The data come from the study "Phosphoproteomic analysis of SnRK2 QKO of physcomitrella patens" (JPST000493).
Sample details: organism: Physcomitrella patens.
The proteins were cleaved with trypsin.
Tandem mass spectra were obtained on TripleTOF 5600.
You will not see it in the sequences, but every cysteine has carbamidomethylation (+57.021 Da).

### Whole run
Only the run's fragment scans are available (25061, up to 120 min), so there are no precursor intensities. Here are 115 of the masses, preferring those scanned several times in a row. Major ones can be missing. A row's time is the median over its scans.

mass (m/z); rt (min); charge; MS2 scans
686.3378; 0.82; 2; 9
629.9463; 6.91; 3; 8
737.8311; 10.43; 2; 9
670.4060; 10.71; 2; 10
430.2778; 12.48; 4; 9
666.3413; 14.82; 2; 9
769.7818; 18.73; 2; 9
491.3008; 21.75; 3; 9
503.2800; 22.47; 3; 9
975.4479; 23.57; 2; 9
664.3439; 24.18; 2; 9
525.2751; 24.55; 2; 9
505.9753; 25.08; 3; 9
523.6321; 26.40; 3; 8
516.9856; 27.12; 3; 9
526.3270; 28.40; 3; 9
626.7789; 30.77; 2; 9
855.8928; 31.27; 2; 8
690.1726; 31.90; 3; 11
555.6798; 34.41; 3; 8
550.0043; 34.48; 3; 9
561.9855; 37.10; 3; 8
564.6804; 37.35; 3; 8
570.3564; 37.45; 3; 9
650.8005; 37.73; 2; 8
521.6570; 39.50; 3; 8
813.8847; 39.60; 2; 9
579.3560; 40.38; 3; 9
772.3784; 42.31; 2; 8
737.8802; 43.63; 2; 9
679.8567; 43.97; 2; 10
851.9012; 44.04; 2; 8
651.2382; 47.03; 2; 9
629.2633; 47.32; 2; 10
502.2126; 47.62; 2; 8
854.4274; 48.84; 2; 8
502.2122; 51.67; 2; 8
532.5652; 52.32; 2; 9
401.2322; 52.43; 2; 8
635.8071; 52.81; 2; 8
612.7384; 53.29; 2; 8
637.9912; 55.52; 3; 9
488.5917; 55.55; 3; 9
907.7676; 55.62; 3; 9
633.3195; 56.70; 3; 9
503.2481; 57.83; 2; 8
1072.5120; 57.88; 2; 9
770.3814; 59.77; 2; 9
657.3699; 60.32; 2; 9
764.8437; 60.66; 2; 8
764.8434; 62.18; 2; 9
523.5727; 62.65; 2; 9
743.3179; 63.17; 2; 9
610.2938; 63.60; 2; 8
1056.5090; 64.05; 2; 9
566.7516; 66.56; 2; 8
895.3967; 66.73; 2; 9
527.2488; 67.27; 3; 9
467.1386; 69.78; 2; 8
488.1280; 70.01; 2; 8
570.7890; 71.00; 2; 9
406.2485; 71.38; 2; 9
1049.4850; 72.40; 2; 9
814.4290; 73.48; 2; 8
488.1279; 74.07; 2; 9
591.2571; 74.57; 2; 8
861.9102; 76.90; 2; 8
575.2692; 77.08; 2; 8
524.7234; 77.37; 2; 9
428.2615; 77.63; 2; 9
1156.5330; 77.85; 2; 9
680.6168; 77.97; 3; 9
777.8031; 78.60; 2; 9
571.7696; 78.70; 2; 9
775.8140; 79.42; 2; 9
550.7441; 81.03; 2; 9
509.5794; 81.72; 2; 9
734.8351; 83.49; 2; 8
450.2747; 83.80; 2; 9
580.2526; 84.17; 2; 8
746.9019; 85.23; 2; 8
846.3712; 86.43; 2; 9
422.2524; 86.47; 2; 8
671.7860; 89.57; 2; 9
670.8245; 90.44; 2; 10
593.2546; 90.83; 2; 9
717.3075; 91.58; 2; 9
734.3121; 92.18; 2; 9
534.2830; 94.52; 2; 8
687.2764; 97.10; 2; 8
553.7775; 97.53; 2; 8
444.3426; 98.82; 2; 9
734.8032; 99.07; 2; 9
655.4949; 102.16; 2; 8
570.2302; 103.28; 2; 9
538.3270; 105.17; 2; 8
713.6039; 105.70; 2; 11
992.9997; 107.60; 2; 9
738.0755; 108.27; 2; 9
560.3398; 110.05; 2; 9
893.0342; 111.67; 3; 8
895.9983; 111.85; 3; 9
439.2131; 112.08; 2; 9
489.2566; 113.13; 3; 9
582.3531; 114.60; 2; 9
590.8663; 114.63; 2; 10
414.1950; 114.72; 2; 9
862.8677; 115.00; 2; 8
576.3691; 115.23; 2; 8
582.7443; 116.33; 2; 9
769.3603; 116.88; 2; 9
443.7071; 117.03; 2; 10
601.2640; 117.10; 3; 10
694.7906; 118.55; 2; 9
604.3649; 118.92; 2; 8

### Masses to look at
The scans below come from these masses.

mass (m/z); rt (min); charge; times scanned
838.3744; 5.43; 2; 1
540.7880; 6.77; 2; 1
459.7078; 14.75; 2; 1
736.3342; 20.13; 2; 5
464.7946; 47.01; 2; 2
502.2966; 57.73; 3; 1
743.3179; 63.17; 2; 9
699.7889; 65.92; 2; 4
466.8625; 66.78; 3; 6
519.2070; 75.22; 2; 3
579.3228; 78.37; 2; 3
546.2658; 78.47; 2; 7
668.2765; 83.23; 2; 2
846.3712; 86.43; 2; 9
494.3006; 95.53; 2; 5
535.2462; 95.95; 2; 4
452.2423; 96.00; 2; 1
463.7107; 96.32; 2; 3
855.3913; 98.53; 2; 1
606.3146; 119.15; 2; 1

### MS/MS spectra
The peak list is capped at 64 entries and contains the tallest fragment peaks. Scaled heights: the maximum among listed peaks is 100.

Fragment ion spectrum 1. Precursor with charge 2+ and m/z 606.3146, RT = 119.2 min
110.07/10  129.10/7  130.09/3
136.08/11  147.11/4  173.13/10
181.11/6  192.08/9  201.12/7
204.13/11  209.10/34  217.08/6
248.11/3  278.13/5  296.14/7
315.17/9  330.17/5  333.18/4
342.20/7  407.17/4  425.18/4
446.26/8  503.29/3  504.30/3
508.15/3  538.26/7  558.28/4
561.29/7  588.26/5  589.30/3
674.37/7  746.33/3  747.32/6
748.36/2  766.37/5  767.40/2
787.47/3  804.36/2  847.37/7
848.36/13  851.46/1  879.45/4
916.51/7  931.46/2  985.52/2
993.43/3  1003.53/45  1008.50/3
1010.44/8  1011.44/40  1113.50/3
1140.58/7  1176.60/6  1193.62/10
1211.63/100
Peak annotations:
| m/z | ion |
|---|---|
| 110.07 | Imm-H |
| 129.10 | y1-H2O |
| 130.09 | y1-NH3 |
| 147.11 | y1 |
| 181.11 | a2 |
| 204.13 | y2 |
| 209.10 | b2 |
| 278.13 | b3-H2O |
| 296.14 | b3 |
| 315.17 | y3-H2O |
| 330.17 | internal SEI |
| 333.18 | y3 |
| 342.20 | internal ILD |
| 407.17 | b4-H2O |
| 425.18 | b4 |
| 446.26 | y4 |
| 538.26 | b5 |
| 561.29 | y5 |
| 674.37 | y6 |
| 748.36 | b7-H2O |
| 766.37 | b7 |
| 787.47 | y7 |
| 851.46 | a8 |
| 879.45 | b8 |
| 916.51 | y8 |
| 985.52 | y9-H2O |
| 1003.53 | y9 |
| 1008.50 | b9 |
| 1140.58 | y10 |
| 1211.63 | prec |
Rank 1: AHSEILDLEGK
Conf.: 0.99

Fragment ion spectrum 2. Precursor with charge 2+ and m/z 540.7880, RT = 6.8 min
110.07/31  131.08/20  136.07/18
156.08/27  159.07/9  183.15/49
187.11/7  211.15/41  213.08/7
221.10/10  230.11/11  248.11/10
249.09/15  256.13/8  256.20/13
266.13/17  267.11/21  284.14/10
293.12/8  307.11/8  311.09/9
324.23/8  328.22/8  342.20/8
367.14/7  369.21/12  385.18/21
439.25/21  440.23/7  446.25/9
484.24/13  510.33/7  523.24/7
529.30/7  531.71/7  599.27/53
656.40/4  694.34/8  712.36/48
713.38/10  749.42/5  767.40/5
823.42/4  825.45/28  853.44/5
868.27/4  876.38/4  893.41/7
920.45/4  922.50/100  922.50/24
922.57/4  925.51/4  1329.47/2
Peak annotations:
| m/z | ion |
|---|---|
| 110.07 | Imm-H |
| 131.08 | a2 |
| 156.08 | y1 |
| 159.07 | b2 |
| 256.13 | b3 |
| 267.11 | y2-NH3 |
| 324.23 | internal PLL |
| 342.20 | internal LLD |
| 369.21 | b4 |
| 385.18 | y3 |
| 439.25 | internal PLLD |
| 484.24 | y4 |
| 599.27 | y5 |
| 712.36 | y6 |
| 825.45 | y7 |
| 922.50 | y8 |
| 925.51 | b9 |
Rank 1: SAPLLDVTQH
Conf.: 0.99

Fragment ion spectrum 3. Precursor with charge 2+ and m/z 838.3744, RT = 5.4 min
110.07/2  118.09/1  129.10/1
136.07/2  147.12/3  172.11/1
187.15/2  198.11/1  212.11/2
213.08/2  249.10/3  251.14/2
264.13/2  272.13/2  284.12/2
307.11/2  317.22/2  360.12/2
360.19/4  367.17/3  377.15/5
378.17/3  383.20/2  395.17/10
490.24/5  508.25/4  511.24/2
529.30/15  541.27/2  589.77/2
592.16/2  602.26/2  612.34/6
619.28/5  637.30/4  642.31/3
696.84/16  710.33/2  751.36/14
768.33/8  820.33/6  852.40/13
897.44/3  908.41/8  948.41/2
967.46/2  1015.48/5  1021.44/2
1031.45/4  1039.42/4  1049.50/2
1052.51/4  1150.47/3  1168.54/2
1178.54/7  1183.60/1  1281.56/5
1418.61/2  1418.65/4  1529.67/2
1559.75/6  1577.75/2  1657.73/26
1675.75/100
Peak annotations:
| m/z | ion |
|---|---|
| 110.07 | Imm-H |
| 129.10 | y1-H2O |
| 317.22 | y3 |
| 367.17 | a3 |
| 377.15 | b3-H2O |
| 383.20 | internal PDAV |
| 395.17 | b3 |
| 490.24 | b4-H2O |
| 508.25 | b4 |
| 529.30 | y5 |
| 612.34 | y6-H3PO4 |
| 619.28 | b5-H2O |
| 637.30 | b5 |
| 710.33 | y6 |
| 768.33 | b6 |
| 908.41 | y8 |
| 1021.44 | y9-H2O |
| 1150.47 | y10-H2O |
| 1183.60 | y11-H3PO4 |
| 1281.56 | y11 |
| 1418.65 | y12 |
| 1529.67 | y13-NH3 |
| 1675.75 | prec |
Rank 1: EQHLEMPTT[Phospho]PDAVK
Conf.: 0.95

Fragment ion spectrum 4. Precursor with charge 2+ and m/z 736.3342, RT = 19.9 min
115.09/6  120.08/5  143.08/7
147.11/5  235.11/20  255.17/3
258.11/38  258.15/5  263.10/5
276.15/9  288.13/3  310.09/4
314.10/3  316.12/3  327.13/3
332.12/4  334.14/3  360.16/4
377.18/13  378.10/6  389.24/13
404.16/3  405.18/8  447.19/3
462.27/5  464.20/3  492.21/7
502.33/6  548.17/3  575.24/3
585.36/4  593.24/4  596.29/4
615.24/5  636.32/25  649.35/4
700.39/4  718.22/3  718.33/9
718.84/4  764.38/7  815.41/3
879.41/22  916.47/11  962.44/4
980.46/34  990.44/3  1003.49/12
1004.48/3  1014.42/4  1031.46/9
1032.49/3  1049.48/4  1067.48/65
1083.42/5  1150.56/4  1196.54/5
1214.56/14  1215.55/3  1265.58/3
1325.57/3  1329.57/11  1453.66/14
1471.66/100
Peak annotations:
| m/z | ion |
|---|---|
| 115.09 | a2 |
| 120.08 | Imm-F |
| 143.08 | b2 |
| 147.11 | y1 |
| 235.11 | internal FS |
| 258.11 | b3 |
| 276.15 | y2 |
| 334.14 | internal ADF |
| 377.18 | a4 |
| 389.24 | y3 |
| 405.18 | b4 |
| 492.21 | b5 |
| 502.33 | y4 |
| 575.24 | b6-H2O |
| 585.36 | y5-CH4SO |
| 649.35 | y5 |
| 700.39 | y6-CH4SO |
| 764.38 | y6 |
| 815.41 | y7-CH4SO |
| 879.41 | y7 |
| 962.44 | y8-H2O |
| 980.46 | y8 |
| 1003.49 | y9-CH4SO |
| 1049.48 | y9-H2O |
| 1067.48 | y9 |
| 1083.42 | b10 |
| 1150.56 | y10-CH4SO |
| 1196.54 | y10-H2O |
| 1214.56 | y10 |
| 1265.58 | y11-CH4SO |
| 1325.57 | b12 |
| 1329.57 | y11 |
| 1471.66 | prec |
Rank 1: AADFSTDDM[Oxidation]ILEK
Conf.: 0.99

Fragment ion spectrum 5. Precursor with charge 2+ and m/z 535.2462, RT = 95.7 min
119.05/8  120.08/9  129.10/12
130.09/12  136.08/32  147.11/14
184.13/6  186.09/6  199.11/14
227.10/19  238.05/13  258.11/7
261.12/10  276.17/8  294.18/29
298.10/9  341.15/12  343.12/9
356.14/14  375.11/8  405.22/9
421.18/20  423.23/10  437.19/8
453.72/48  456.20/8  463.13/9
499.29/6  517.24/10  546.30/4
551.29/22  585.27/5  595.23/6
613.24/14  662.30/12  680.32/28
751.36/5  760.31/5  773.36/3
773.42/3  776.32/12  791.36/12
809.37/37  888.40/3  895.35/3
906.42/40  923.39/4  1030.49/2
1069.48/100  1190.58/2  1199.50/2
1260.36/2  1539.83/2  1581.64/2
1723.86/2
Peak annotations:
| m/z | ion |
|---|---|
| 129.10 | y1-H2O |
| 130.09 | y1-NH3 |
| 136.08 | Imm-Y |
| 147.11 | y1 |
| 199.11 | internal PE-CO |
| 227.10 | internal PE |
| 258.11 | internal EGA |
| 261.12 | b2 |
| 276.17 | y2-H2O |
| 294.18 | y2 |
| 405.22 | y3-H2O |
| 423.23 | y3 |
| 453.72 | y8 2+ |
| 551.29 | y5 |
| 662.30 | y6-H2O |
| 680.32 | y6 |
| 776.32 | b7 |
| 791.36 | y7-H2O |
| 809.37 | y7 |
| 888.40 | y8-H2O |
| 906.42 | y8 |
| 923.39 | b8 |
| 1069.48 | prec |
Rank 1: YPEEGAEFK
Conf.: 0.99

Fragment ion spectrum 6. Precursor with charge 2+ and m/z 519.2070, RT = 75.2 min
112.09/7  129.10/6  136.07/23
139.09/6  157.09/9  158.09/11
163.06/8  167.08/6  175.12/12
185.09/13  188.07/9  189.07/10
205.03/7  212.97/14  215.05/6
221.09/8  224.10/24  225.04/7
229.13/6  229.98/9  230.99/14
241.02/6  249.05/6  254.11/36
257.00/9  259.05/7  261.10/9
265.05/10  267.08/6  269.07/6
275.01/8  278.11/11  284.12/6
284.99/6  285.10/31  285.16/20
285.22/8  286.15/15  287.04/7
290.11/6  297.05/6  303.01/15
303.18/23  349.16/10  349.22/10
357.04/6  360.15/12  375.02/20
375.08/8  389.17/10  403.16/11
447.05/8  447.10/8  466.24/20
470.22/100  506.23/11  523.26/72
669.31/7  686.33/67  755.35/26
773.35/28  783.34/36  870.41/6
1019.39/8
Peak annotations:
| m/z | ion |
|---|---|
| 136.07 | Imm-Y |
| 158.09 | y1-NH3 |
| 175.12 | y1 |
| 185.09 | internal PS |
| 221.09 | internal YG |
| 229.13 | y2-NH3 |
| 254.11 | b3-H3PO4 |
| 265.05 | b2 |
| 278.11 | internal GYG |
| 285.16 | y3-H2O |
| 286.15 | y3-NH3 |
| 303.18 | y3 |
| 466.24 | y4 |
| 470.22 | prec-H3PO4 2+ |
| 506.23 | y5-NH3 |
| 523.26 | y5 |
| 669.31 | y6-NH3 |
| 686.33 | y6 |
| 755.35 | y7-H2O |
| 773.35 | y7 |
| 870.41 | y8 |
Rank 1: S[Phospho]PSYGYGAR
Conf.: 0.98

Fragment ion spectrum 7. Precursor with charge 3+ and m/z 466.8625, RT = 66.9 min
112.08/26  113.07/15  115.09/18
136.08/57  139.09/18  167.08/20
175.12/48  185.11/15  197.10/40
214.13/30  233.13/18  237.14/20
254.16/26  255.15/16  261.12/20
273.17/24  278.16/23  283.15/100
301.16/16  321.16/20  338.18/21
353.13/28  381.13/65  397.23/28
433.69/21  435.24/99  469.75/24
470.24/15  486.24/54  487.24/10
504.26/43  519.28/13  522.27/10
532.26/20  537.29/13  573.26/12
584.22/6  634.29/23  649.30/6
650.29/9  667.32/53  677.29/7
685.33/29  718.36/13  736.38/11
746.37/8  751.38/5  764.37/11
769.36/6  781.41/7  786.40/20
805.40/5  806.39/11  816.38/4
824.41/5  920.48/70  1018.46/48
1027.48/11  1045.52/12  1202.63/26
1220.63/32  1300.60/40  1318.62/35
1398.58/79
Peak annotations:
| m/z | ion |
|---|---|
| 136.08 | Imm-Y |
| 175.12 | y1 |
| 197.10 | b2-NH3 |
| 214.13 | b2 |
| 233.13 | internal PY-CO |
| 254.16 | internal PR |
| 261.12 | internal PY |
| 283.15 | b3-H3PO4 |
| 321.16 | y2-NH3 |
| 338.18 | y2 |
| 353.13 | a3 |
| 381.13 | b3 |
| 433.69 | b7-H3PO4 2+ |
| 435.24 | y3 |
| 504.26 | y4-H3PO4 |
| 584.22 | y4-H2O |
| 634.29 | b5 |
| 667.32 | y5-H3PO4 |
| 920.48 | y7-H3PO4 |
| 1018.46 | y7 |
| 1398.58 | prec |
Rank 1: GRS[Phospho]PRYS[Phospho]PYR
Conf.: 0.98

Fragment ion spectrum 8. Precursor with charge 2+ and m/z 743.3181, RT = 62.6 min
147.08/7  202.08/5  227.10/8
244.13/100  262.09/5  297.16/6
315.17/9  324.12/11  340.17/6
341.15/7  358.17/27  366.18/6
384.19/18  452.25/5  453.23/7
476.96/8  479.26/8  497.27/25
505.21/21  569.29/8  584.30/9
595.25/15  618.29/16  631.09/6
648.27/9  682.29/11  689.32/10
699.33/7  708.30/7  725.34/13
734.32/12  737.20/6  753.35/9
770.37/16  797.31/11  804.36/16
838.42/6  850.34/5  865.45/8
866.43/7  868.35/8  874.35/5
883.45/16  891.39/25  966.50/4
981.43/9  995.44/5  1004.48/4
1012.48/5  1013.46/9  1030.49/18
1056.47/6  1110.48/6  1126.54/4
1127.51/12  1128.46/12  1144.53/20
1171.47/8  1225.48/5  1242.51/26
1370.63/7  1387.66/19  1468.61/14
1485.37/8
Peak annotations:
| m/z | ion |
|---|---|
| 147.08 | y1 |
| 202.08 | b2 |
| 227.10 | y2-NH3 |
| 244.13 | y2 |
| 262.09 | internal M[Oxidation]N |
| 297.16 | b3-H2O |
| 315.17 | b3 |
| 341.15 | y3-NH3 |
| 358.17 | y3 |
| 384.19 | b4-H3PO4 |
| 497.27 | b5-H3PO4 |
| 505.21 | y4 |
| 584.30 | b6-H3PO4 |
| 595.25 | b5 |
| 618.29 | y5 |
| 682.29 | b6 |
| 689.32 | y6 |
| 699.33 | b7-H3PO4 |
| 734.32 | prec-H2O 2+ |
| 770.37 | b8-H3PO4 |
| 797.31 | b7 |
| 804.36 | y7 |
| 850.34 | b8-H2O |
| 868.35 | b8 |
| 874.35 | y8-NH3 |
| 883.45 | b9-H3PO4 |
| 891.39 | y8 |
| 981.43 | b9 |
| 1004.48 | y9 |
| 1030.49 | b10-H3PO4 |
| 1110.48 | b10-H2O |
| 1128.46 | b10 |
| 1144.53 | b11-H3PO4 |
| 1171.47 | y10 |
| 1225.48 | b11-NH3 |
| 1242.51 | b11 |
Rank 1: NSLS[Phospho]LSDALM[Oxidation]NPQ
Conf.: 0.98

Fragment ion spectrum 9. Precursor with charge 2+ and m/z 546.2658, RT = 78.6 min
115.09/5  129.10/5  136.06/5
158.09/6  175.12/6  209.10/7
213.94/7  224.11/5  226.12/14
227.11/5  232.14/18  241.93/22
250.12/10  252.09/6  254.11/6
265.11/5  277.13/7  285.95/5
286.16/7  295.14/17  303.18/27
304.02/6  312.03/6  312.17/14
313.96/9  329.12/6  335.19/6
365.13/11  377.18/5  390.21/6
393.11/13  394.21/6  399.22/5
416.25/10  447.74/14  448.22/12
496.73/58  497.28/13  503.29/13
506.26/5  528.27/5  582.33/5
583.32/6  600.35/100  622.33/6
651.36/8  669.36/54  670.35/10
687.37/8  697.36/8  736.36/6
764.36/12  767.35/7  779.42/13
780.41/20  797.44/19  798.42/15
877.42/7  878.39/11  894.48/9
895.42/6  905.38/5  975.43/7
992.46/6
Peak annotations:
| m/z | ion |
|---|---|
| 175.12 | y1 |
| 232.14 | y2 |
| 303.18 | y3 |
| 335.19 | y7-H3PO4 2+ |
| 394.21 | b4-H3PO4 |
| 399.22 | y8-H3PO4 2+ |
| 447.74 | y9-H3PO4 2+ |
| 496.73 | y9 2+ |
| 497.28 | prec-H3PO4 2+ |
| 503.29 | y5 |
| 582.33 | y6-H2O |
| 583.32 | y6-NH3 |
| 600.35 | y6 |
| 669.36 | y7-H3PO4 |
| 767.35 | y7 |
| 797.44 | y8-H3PO4 |
| 878.39 | y8-NH3 |
| 894.48 | y9-H3PO4 |
| 895.42 | y8 |
| 975.43 | y9-NH3 |
| 992.46 | y9 |
Rank 1: VPQS[Phospho]PSLAGR
Conf.: 0.99

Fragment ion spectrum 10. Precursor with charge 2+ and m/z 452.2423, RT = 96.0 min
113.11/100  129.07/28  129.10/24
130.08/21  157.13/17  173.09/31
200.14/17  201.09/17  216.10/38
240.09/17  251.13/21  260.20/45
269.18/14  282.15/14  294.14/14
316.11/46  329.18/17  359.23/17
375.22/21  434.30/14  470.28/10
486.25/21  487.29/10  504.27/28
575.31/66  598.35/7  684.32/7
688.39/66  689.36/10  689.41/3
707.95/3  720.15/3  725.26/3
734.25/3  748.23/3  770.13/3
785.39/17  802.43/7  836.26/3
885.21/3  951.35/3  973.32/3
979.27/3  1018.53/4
Peak annotations:
| m/z | ion |
|---|---|
| 129.10 | y1-H2O |
| 216.10 | b2 |
| 260.20 | y2 |
| 316.11 | internal AED |
| 329.18 | b3 |
| 375.22 | y3 |
| 504.27 | y4 |
| 575.31 | y5 |
| 688.39 | y6 |
| 802.43 | y7 |
Rank 1: TNLAEDLK
Conf.: 0.99

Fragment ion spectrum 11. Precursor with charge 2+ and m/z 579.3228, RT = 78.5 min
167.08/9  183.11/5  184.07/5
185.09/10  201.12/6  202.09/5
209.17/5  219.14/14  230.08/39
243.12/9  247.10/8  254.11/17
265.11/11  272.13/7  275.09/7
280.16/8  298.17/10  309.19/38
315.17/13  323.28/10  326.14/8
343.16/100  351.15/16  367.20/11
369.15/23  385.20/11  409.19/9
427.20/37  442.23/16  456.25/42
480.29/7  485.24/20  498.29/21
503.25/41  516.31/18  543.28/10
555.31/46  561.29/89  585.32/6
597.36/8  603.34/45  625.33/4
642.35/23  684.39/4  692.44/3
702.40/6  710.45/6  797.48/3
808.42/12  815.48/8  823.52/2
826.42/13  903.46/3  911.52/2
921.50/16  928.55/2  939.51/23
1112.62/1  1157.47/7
Peak annotations:
| m/z | ion |
|---|---|
| 167.08 | internal SP-H2O |
| 185.09 | internal SP |
| 201.12 | y2-H2O |
| 219.14 | y2 |
| 230.08 | b2 |
| 298.17 | internal PSI |
| 315.17 | a3 |
| 326.14 | b3-NH3 |
| 343.16 | b3 |
| 456.25 | b4 |
| 498.29 | y5-H2O |
| 516.31 | y5 |
| 555.31 | b5 |
| 585.32 | y6-H2O |
| 603.34 | y6 |
| 625.33 | b6-NH3 |
| 642.35 | b6 |
| 684.39 | y7-H2O |
| 702.40 | y7 |
| 797.48 | y8-H2O |
| 808.42 | b8-H2O |
| 815.48 | y8 |
| 826.42 | b8 |
| 911.52 | a9 |
| 921.50 | b9-H2O |
| 939.51 | b9 |
Rank 1: NDIIVSPSILS
Conf.: 0.99

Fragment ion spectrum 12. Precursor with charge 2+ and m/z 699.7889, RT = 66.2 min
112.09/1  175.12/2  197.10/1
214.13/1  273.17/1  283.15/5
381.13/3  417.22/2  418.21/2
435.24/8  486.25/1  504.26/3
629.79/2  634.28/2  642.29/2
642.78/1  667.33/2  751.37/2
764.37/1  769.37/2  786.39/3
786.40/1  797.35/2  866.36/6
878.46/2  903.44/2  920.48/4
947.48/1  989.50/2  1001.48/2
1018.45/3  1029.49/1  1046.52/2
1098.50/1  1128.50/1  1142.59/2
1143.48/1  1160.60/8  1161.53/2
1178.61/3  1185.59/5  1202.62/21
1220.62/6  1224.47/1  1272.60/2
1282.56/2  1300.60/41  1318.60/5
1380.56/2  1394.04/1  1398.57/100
The same neutral mass as scan 7, at another charge. Shared peaks include that scan's b2, b3, b5, y1, y3 and y7.
Peak annotations:
| m/z | ion |
|---|---|
| 112.09 | Imm-R-NH3 |
| 175.12 | y1 |
| 197.10 | b2-NH3 |
| 214.13 | b2 |
| 283.15 | b3-H3PO4 |
| 381.13 | b3 |
| 417.22 | y3-H2O |
| 418.21 | y3-NH3 |
| 435.24 | y3 |
| 504.26 | y4-H3PO4 |
| 634.28 | b5 |
| 667.33 | y5-H3PO4 |
| 797.35 | b6 |
| 866.36 | b7-H3PO4 |
| 920.48 | y7-H3PO4 |
| 1018.45 | y7 |
| 1224.47 | b9 |
| 1398.57 | prec |
Rank 1: GRS[Phospho]PRYS[Phospho]PYR
Conf.: 0.99

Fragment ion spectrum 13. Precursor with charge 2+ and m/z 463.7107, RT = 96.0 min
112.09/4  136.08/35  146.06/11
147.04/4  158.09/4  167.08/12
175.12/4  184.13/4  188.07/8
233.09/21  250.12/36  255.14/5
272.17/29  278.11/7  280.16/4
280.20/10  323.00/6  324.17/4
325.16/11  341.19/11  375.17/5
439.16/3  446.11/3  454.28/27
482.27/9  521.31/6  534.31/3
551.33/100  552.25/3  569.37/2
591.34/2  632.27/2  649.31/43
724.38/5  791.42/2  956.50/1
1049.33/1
Peak annotations:
| m/z | ion |
|---|---|
| 112.09 | Imm-R-NH3 |
| 136.08 | Imm-Y |
| 158.09 | y1-NH3 |
| 175.12 | y1 |
| 250.12 | a2 |
| 272.17 | y2 |
| 278.11 | b2 |
| 325.16 | y5 2+ |
| 341.19 | y3-H3PO4 |
| 375.17 | b3 |
| 439.16 | y3 |
| 454.28 | y4-H3PO4 |
| 551.33 | y5-H3PO4 |
| 552.25 | y4 |
| 632.27 | y5-NH3 |
| 649.31 | y5 |
Rank 1: NYPLS[Phospho]PR
Conf.: 0.45
Lower-ranked matches: NYPIS[Phospho]PR (0.45)

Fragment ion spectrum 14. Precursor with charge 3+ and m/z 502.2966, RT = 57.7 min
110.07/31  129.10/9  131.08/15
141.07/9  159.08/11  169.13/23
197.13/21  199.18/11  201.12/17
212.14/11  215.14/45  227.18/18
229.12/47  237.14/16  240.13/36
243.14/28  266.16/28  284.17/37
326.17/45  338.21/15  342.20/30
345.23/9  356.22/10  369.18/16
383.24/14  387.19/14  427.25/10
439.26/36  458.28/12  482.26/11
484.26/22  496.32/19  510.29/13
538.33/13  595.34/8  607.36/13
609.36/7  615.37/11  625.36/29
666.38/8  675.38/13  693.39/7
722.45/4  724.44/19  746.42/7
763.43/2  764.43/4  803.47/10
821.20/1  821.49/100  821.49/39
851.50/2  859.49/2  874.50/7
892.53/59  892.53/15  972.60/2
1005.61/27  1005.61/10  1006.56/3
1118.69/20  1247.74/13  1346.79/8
Peak annotations:
| m/z | ion |
|---|---|
| 110.07 | Imm-H |
| 129.10 | y1-H2O |
| 131.08 | a2 |
| 141.07 | b2-H2O |
| 159.08 | b2 |
| 169.13 | internal PV-CO |
| 197.13 | internal PV |
| 199.18 | internal II-CO |
| 201.12 | internal TV |
| 215.14 | internal EI-CO |
| 227.18 | internal II |
| 229.12 | internal VE |
| 240.13 | b3-H2O |
| 243.14 | internal EI |
| 266.16 | y2-H2O |
| 284.17 | y2 |
| 326.17 | internal PVE |
| 338.21 | internal EII-H2O |
| 342.20 | internal VEI |
| 356.22 | internal EII |
| 369.18 | b4-H2O |
| 383.24 | y3 |
| 387.19 | b4 |
| 427.25 | internal EIIA |
| 439.26 | internal PVEL |
| 482.26 | b5-H2O |
| 496.32 | y4 |
| 538.33 | internal PVELV |
| 595.34 | b6-H2O |
| 607.36 | y5-H2O |
| 615.37 | y11-H2O 2+ |
| 625.36 | y5 |
| 666.38 | b7-H2O |
| 724.44 | y6 |
| 763.43 | b8-H2O |
| 803.47 | y7-H2O |
| 821.49 | y7 |
| 874.50 | y8-H2O |
| 892.53 | y8 |
| 1005.61 | y9 |
| 1118.69 | y10 |
| 1247.74 | y11 |
| 1346.79 | y12 |
Rank 1: GTVEIIAPVELVHK
Conf.: 0.99

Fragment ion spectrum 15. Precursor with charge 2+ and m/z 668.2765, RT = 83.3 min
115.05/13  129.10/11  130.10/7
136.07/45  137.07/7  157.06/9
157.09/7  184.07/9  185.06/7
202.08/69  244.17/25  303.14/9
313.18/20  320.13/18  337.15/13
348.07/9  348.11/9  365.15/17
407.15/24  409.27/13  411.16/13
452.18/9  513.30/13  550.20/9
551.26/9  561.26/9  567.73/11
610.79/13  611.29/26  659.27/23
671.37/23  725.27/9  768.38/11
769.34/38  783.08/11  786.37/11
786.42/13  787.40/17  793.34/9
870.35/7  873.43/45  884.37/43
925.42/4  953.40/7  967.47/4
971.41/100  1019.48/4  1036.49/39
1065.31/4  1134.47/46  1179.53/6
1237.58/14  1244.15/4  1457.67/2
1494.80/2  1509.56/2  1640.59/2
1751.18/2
Peak annotations:
| m/z | ion |
|---|---|
| 129.10 | y1-H2O |
| 136.07 | Imm-Y |
| 184.07 | b2-H2O |
| 202.08 | b2 |
| 244.17 | y2 |
| 313.18 | y3-H3PO4 |
| 337.15 | a3 |
| 348.11 | b3-NH3 |
| 365.15 | b3 |
| 411.16 | y3 |
| 452.18 | b4 |
| 513.30 | y5-H3PO4 |
| 567.73 | y10 2+ |
| 611.29 | y5 |
| 659.27 | prec-H2O 2+ |
| 671.37 | y7-H3PO4 |
| 725.27 | b7 |
| 769.34 | y7 |
| 873.43 | y9-H3PO4 |
| 884.37 | y8 |
| 953.40 | y9-H2O |
| 971.41 | y9 |
| 1036.49 | y10-H3PO4 |
| 1134.47 | y10 |
Rank 1: SNYSDSASLS[Phospho]PK
Conf.: 0.99

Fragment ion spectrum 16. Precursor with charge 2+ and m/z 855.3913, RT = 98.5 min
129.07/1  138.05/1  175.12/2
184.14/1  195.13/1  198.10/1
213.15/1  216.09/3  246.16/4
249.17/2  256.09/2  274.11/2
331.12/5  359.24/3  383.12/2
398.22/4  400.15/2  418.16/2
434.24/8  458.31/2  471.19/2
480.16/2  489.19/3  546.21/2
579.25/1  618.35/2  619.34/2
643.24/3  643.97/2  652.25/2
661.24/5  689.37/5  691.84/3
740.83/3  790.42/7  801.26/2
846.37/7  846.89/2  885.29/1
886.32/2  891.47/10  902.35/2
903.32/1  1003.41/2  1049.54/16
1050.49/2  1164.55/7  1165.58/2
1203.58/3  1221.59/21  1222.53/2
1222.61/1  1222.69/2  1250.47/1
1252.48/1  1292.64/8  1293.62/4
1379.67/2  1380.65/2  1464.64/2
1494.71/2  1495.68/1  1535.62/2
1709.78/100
Peak annotations:
| m/z | ion |
|---|---|
| 175.12 | y1 |
| 216.09 | b2 |
| 246.16 | y2 |
| 359.24 | y3 |
| 400.15 | b4-H2O |
| 418.16 | b4 |
| 458.31 | y4 |
| 471.19 | b5-H2O |
| 489.19 | b5 |
| 546.21 | b6 |
| 618.35 | y5 |
| 643.24 | b7-H2O |
| 661.24 | b7 |
| 689.37 | y6 |
| 790.42 | y7 |
| 846.37 | prec-H2O 2+ |
| 846.89 | prec-NH3 2+ |
| 891.47 | y8 |
| 902.35 | b10-H2O |
| 903.32 | b10-NH3 |
| 1003.41 | b11-H2O |
| 1049.54 | y10 |
| 1164.55 | y11 |
| 1203.58 | y12-H2O |
| 1221.59 | y12 |
| 1252.48 | b13 |
| 1292.64 | y13 |
| 1379.67 | y14 |
| 1464.64 | b15 |
| 1494.71 | y15 |
| 1709.78 | prec |
Rank 1: TNDSAGDGTTTACVLAR
Conf.: 0.99

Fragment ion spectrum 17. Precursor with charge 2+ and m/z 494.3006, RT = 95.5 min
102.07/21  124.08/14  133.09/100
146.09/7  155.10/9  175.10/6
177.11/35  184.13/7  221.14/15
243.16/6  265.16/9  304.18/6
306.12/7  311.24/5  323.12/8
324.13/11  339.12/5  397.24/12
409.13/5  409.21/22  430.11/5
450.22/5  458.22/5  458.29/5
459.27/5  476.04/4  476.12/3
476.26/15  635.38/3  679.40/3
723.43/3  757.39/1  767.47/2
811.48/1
Peak annotations: none
Rank 1: no confident match

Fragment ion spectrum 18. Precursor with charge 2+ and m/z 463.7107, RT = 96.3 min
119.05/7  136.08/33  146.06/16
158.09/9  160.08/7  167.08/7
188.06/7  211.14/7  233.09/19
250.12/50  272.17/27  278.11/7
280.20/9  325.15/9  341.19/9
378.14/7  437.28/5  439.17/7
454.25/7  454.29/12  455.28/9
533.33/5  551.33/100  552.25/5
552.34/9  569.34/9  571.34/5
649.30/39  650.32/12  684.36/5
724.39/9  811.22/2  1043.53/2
Peak annotations:
| m/z | ion |
|---|---|
| 136.08 | Imm-Y |
| 158.09 | y1-NH3 |
| 250.12 | a2 |
| 272.17 | y2 |
| 278.11 | b2 |
| 325.15 | y5 2+ |
| 341.19 | y3-H3PO4 |
| 378.14 | internal PLS[Phospho] |
| 439.17 | y3 |
| 551.33 | y5-H3PO4 |
| 552.25 | y4 |
| 649.30 | y5 |
Rank 1: NYPLS[Phospho]PR
Conf.: 0.35
Lower-ranked matches: NYPIS[Phospho]PR (0.35)

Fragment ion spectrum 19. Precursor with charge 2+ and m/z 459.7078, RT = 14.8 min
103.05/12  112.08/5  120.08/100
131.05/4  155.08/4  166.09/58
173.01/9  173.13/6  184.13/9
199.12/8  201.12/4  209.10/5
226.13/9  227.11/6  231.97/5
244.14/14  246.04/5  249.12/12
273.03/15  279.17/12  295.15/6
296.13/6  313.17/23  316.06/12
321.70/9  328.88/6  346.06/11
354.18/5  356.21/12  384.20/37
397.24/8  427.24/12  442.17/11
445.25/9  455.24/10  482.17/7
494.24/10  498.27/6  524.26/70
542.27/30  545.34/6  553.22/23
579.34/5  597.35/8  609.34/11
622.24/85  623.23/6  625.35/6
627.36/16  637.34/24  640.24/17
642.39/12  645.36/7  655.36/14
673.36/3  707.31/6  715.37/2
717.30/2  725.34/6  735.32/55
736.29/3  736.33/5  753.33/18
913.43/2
Peak annotations:
| m/z | ion |
|---|---|
| 120.08 | Imm-F |
| 166.09 | y1 |
| 226.13 | b2-H2O |
| 227.11 | b2-NH3 |
| 244.14 | b2 |
| 279.17 | y2 |
| 313.17 | b3-H3PO4 |
| 384.20 | b4-H3PO4 |
| 455.24 | b5-H3PO4 |
| 482.17 | b4 |
| 542.27 | b6-H3PO4 |
| 553.22 | b5 |
| 622.24 | b6-H2O |
| 640.24 | b6 |
| 655.36 | b7-H3PO4 |
| 725.34 | a7 |
| 735.32 | b7-H2O |
| 736.29 | b7-NH3 |
| 753.33 | b7 |
Rank 1: RSS[Phospho]AASLF
Conf.: 0.45
Lower-ranked matches: RSS[Phospho]AASIF (0.45); RS[Phospho]SAASLF (0.05)

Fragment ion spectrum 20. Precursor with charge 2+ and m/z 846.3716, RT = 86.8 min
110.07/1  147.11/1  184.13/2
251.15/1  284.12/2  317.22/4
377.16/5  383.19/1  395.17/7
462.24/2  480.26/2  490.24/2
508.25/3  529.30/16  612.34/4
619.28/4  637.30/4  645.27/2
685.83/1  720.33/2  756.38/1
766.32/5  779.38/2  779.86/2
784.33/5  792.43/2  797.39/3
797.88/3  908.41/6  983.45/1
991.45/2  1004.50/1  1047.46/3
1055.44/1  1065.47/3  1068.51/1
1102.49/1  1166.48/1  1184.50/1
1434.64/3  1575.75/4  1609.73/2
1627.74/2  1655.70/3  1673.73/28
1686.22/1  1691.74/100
Relative to scan 3, the neutral mass is about 15.99 Da heavier. The peaks in common include scan 3's b3, b4, b5, y3, y5 and y8. Moved by the same mass: that scan's b6 to 784.33, y12 to 1434.64.
Peak annotations:
| m/z | ion |
|---|---|
| 110.07 | Imm-H |
| 147.11 | y1 |
| 317.22 | y3 |
| 377.16 | b3-H2O |
| 383.19 | internal PDAV |
| 395.17 | b3 |
| 480.26 | a4 |
| 490.24 | b4-H2O |
| 508.25 | b4 |
| 529.30 | y5 |
| 612.34 | y6-H3PO4 |
| 619.28 | b5-H2O |
| 637.30 | b5 |
| 766.32 | b6-H2O |
| 784.33 | b6 |
| 797.39 | prec-H3PO4 2+ |
| 908.41 | y8 |
| 991.45 | y9-CH4SO |
| 1055.44 | y9 |
| 1065.47 | b9-H3PO4 |
| 1166.48 | y10-H2O |
| 1184.50 | y10 |
| 1434.64 | y12 |
| 1691.74 | prec |
Rank 1: EQHLEM[Oxidation]PTT[Phospho]PDAVK
Conf.: 0.95
Lower-ranked matches: EQHLEM[Oxidation]PT[Phospho]TPDAVK (0.05)

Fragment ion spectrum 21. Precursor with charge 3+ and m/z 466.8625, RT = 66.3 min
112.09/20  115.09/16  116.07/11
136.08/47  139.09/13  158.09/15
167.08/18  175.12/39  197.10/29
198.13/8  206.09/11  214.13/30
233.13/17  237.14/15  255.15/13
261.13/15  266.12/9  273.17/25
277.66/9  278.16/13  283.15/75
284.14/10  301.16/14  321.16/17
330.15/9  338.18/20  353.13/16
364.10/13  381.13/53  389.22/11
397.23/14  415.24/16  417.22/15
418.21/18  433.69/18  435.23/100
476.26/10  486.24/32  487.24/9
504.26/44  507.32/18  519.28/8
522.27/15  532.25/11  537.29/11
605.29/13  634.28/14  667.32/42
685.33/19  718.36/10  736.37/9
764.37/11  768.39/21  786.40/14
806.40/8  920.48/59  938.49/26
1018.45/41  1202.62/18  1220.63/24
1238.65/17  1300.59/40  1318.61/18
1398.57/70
Same precursor as scan 7. The peaks in common include scan 7's b2, b3, b5, y1, y2, y3 and y7.
Peak annotations:
| m/z | ion |
|---|---|
| 112.09 | Imm-R-NH3 |
| 136.08 | Imm-Y |
| 158.09 | y1-NH3 |
| 175.12 | y1 |
| 197.10 | b2-NH3 |
| 214.13 | b2 |
| 283.15 | b3-H3PO4 |
| 321.16 | y2-NH3 |
| 338.18 | y2 |
| 353.13 | a3 |
| 364.10 | b3-NH3 |
| 381.13 | b3 |
| 418.21 | y3-NH3 |
| 433.69 | b7-H3PO4 2+ |
| 435.23 | y3 |
| 504.26 | y4-H3PO4 |
| 634.28 | b5 |
| 667.32 | y5-H3PO4 |
| 920.48 | y7-H3PO4 |
| 1018.45 | y7 |
| 1398.57 | prec |
Rank 1: GRS[Phospho]PRYS[Phospho]PYR
Conf.: 0.98

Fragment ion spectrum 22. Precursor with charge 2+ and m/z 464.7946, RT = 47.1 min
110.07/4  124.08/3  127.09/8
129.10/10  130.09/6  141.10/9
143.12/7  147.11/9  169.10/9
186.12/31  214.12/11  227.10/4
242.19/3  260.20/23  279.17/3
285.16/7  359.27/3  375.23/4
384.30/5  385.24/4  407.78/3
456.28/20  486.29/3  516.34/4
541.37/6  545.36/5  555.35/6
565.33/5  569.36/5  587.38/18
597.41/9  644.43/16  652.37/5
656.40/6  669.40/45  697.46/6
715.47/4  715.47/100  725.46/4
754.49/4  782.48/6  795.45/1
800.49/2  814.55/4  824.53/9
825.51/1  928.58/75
Peak annotations:
| m/z | ion |
|---|---|
| 129.10 | y1-H2O |
| 130.09 | y1-NH3 |
| 147.11 | y1 |
| 186.12 | a2 |
| 214.12 | b2 |
| 242.19 | y2-H2O |
| 260.20 | y2 |
| 375.23 | y3 |
| 407.78 | y7 2+ |
| 456.28 | prec-NH3 2+ |
| 486.29 | y4-NH3 |
| 652.37 | b6-NH3 |
| 669.40 | b6 |
| 697.46 | y6-H2O |
| 715.47 | y6 |
| 782.48 | b7 |
| 814.55 | y7 |
| 928.58 | prec |
Rank 1: NVLVKDLK
Conf.: 0.98

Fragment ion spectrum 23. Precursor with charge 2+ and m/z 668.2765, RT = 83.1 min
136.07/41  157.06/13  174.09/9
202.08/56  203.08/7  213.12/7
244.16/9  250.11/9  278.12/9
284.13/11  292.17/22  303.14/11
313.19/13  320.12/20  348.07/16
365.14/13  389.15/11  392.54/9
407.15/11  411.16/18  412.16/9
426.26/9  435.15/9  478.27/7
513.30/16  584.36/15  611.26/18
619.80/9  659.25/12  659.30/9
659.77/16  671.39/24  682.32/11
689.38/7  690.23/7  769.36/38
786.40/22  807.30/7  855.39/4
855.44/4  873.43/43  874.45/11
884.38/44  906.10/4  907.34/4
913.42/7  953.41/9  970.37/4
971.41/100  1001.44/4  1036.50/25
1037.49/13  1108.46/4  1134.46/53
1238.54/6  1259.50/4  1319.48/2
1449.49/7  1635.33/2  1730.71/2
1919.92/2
The same precursor as scan 15 and at about the same time. Recurring here: that scan's b2, b3, y2, y3, y8, y9 and y10.
Peak annotations:
| m/z | ion |
|---|---|
| 174.09 | a2 |
| 202.08 | b2 |
| 244.16 | y2 |
| 313.19 | y3-H3PO4 |
| 365.14 | b3 |
| 411.16 | y3 |
| 435.15 | b4-NH3 |
| 513.30 | y5-H3PO4 |
| 659.77 | prec-NH3 2+ |
| 682.32 | y6 |
| 769.36 | y7 |
| 786.40 | y8-H3PO4 |
| 873.43 | y9-H3PO4 |
| 884.38 | y8 |
| 953.41 | y9-H2O |
| 971.41 | y9 |
| 1036.50 | y10-H3PO4 |
| 1134.46 | y10 |
Rank 1: SNYSDSASLS[Phospho]PK
Conf.: 0.99

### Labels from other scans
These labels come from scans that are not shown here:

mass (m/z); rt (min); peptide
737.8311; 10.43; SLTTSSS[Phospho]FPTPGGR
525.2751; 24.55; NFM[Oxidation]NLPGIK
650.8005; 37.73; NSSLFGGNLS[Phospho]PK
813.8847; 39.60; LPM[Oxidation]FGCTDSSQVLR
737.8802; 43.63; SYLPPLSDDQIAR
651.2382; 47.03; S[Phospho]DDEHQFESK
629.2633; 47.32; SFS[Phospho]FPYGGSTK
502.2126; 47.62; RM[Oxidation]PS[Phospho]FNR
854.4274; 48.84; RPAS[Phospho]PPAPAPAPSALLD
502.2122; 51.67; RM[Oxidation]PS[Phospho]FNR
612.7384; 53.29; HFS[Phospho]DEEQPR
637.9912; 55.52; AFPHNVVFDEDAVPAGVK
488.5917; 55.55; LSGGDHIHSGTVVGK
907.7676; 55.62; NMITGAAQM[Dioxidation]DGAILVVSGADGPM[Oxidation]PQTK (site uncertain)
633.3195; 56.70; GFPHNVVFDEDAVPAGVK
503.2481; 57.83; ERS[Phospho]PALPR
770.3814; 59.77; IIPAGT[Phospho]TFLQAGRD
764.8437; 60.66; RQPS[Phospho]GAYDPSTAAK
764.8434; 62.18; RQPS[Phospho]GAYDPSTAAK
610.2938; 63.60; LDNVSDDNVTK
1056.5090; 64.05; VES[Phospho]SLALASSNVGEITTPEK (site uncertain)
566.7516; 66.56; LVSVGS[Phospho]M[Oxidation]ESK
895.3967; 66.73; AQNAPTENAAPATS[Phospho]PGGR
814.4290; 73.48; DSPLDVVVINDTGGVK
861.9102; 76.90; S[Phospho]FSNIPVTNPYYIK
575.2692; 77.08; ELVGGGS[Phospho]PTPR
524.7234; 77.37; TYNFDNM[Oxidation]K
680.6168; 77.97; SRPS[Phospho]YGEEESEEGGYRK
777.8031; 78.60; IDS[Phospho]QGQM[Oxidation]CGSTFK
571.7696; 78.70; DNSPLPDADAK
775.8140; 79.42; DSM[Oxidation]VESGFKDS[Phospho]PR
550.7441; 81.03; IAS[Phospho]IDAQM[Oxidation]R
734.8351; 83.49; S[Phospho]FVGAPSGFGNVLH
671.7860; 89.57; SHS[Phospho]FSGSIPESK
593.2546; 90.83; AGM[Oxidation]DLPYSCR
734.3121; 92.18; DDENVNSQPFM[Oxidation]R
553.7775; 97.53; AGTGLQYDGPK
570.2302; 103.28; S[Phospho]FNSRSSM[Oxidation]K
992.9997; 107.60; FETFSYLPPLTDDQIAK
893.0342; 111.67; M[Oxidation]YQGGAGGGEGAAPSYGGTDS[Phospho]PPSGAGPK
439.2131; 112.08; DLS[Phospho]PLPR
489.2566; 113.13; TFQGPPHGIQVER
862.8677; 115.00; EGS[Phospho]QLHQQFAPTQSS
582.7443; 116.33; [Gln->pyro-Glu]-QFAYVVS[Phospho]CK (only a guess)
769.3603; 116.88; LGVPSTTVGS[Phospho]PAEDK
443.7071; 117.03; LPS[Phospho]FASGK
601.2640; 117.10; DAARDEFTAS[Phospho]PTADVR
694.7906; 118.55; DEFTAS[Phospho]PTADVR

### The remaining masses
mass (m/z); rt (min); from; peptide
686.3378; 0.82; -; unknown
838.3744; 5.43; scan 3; EQHLEMPTT[Phospho]PDAVK
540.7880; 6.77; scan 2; SAPLLDVTQH
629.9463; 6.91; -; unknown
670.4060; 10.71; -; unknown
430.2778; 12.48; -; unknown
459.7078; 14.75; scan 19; RSS[Phospho]AASLF (site uncertain)
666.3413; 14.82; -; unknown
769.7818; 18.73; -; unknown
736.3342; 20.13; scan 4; AADFSTDDM[Oxidation]ILEK
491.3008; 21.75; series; probably an ethoxylated polymer, in a series 44.026 Da apart in neutral mass
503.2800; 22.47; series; probably an ethoxylated polymer, in a series 44.026 Da apart in neutral mass
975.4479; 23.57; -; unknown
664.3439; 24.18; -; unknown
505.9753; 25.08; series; probably an ethoxylated polymer, in a series 44.026 Da apart in neutral mass
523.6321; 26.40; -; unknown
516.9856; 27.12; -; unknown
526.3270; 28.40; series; probably an ethoxylated polymer, in a series 44.026 Da apart in neutral mass
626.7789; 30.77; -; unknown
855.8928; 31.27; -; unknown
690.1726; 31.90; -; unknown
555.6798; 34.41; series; probably an ethoxylated polymer, in a series 44.026 Da apart in neutral mass
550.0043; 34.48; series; probably an ethoxylated polymer, in a series 44.026 Da apart in neutral mass
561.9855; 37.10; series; probably an ethoxylated polymer, in a series 44.026 Da apart in neutral mass
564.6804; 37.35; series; probably an ethoxylated polymer, in a series 44.026 Da apart in neutral mass
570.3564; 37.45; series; probably an ethoxylated polymer, in a series 44.026 Da apart in neutral mass
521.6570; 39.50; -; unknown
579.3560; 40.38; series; probably an ethoxylated polymer, in a series 44.026 Da apart in neutral mass
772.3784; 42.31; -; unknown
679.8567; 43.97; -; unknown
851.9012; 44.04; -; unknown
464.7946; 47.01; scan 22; NVLVKDLK
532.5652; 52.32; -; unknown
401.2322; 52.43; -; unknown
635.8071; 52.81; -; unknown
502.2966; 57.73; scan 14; GTVEIIAPVELVHK
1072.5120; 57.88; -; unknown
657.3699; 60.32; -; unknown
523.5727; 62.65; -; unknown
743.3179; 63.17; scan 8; NSLS[Phospho]LSDALM[Oxidation]NPQ
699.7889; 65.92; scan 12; GRS[Phospho]PRYS[Phospho]PYR
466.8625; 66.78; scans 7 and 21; GRS[Phospho]PRYS[Phospho]PYR
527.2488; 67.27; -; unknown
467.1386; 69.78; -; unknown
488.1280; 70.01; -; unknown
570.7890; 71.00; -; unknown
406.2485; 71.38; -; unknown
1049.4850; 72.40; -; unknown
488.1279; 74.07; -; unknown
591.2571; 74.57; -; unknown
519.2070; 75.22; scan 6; S[Phospho]PSYGYGAR
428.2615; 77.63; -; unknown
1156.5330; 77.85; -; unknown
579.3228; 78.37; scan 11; NDIIVSPSILS
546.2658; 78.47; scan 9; VPQS[Phospho]PSLAGR
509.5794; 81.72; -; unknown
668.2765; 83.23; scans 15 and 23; SNYSDSASLS[Phospho]PK
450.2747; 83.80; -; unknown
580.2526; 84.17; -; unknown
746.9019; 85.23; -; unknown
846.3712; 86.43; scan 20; EQHLEM[Oxidation]PTT[Phospho]PDAVK (site uncertain)
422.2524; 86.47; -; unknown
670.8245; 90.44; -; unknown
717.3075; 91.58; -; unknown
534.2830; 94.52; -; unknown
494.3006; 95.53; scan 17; unknown
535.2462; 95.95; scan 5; YPEEGAEFK
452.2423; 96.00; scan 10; TNLAEDLK
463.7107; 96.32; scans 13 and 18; NYPLS[Phospho]PR (I or L uncertain)
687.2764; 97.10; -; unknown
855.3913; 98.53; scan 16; TNDSAGDGTTTACVLAR
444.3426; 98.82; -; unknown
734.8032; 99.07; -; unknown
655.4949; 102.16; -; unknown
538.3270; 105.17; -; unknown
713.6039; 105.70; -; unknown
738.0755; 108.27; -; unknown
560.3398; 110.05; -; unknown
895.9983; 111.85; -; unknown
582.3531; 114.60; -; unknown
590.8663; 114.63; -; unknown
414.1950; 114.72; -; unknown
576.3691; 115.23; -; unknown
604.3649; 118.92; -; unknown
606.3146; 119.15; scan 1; AHSEILDLEGK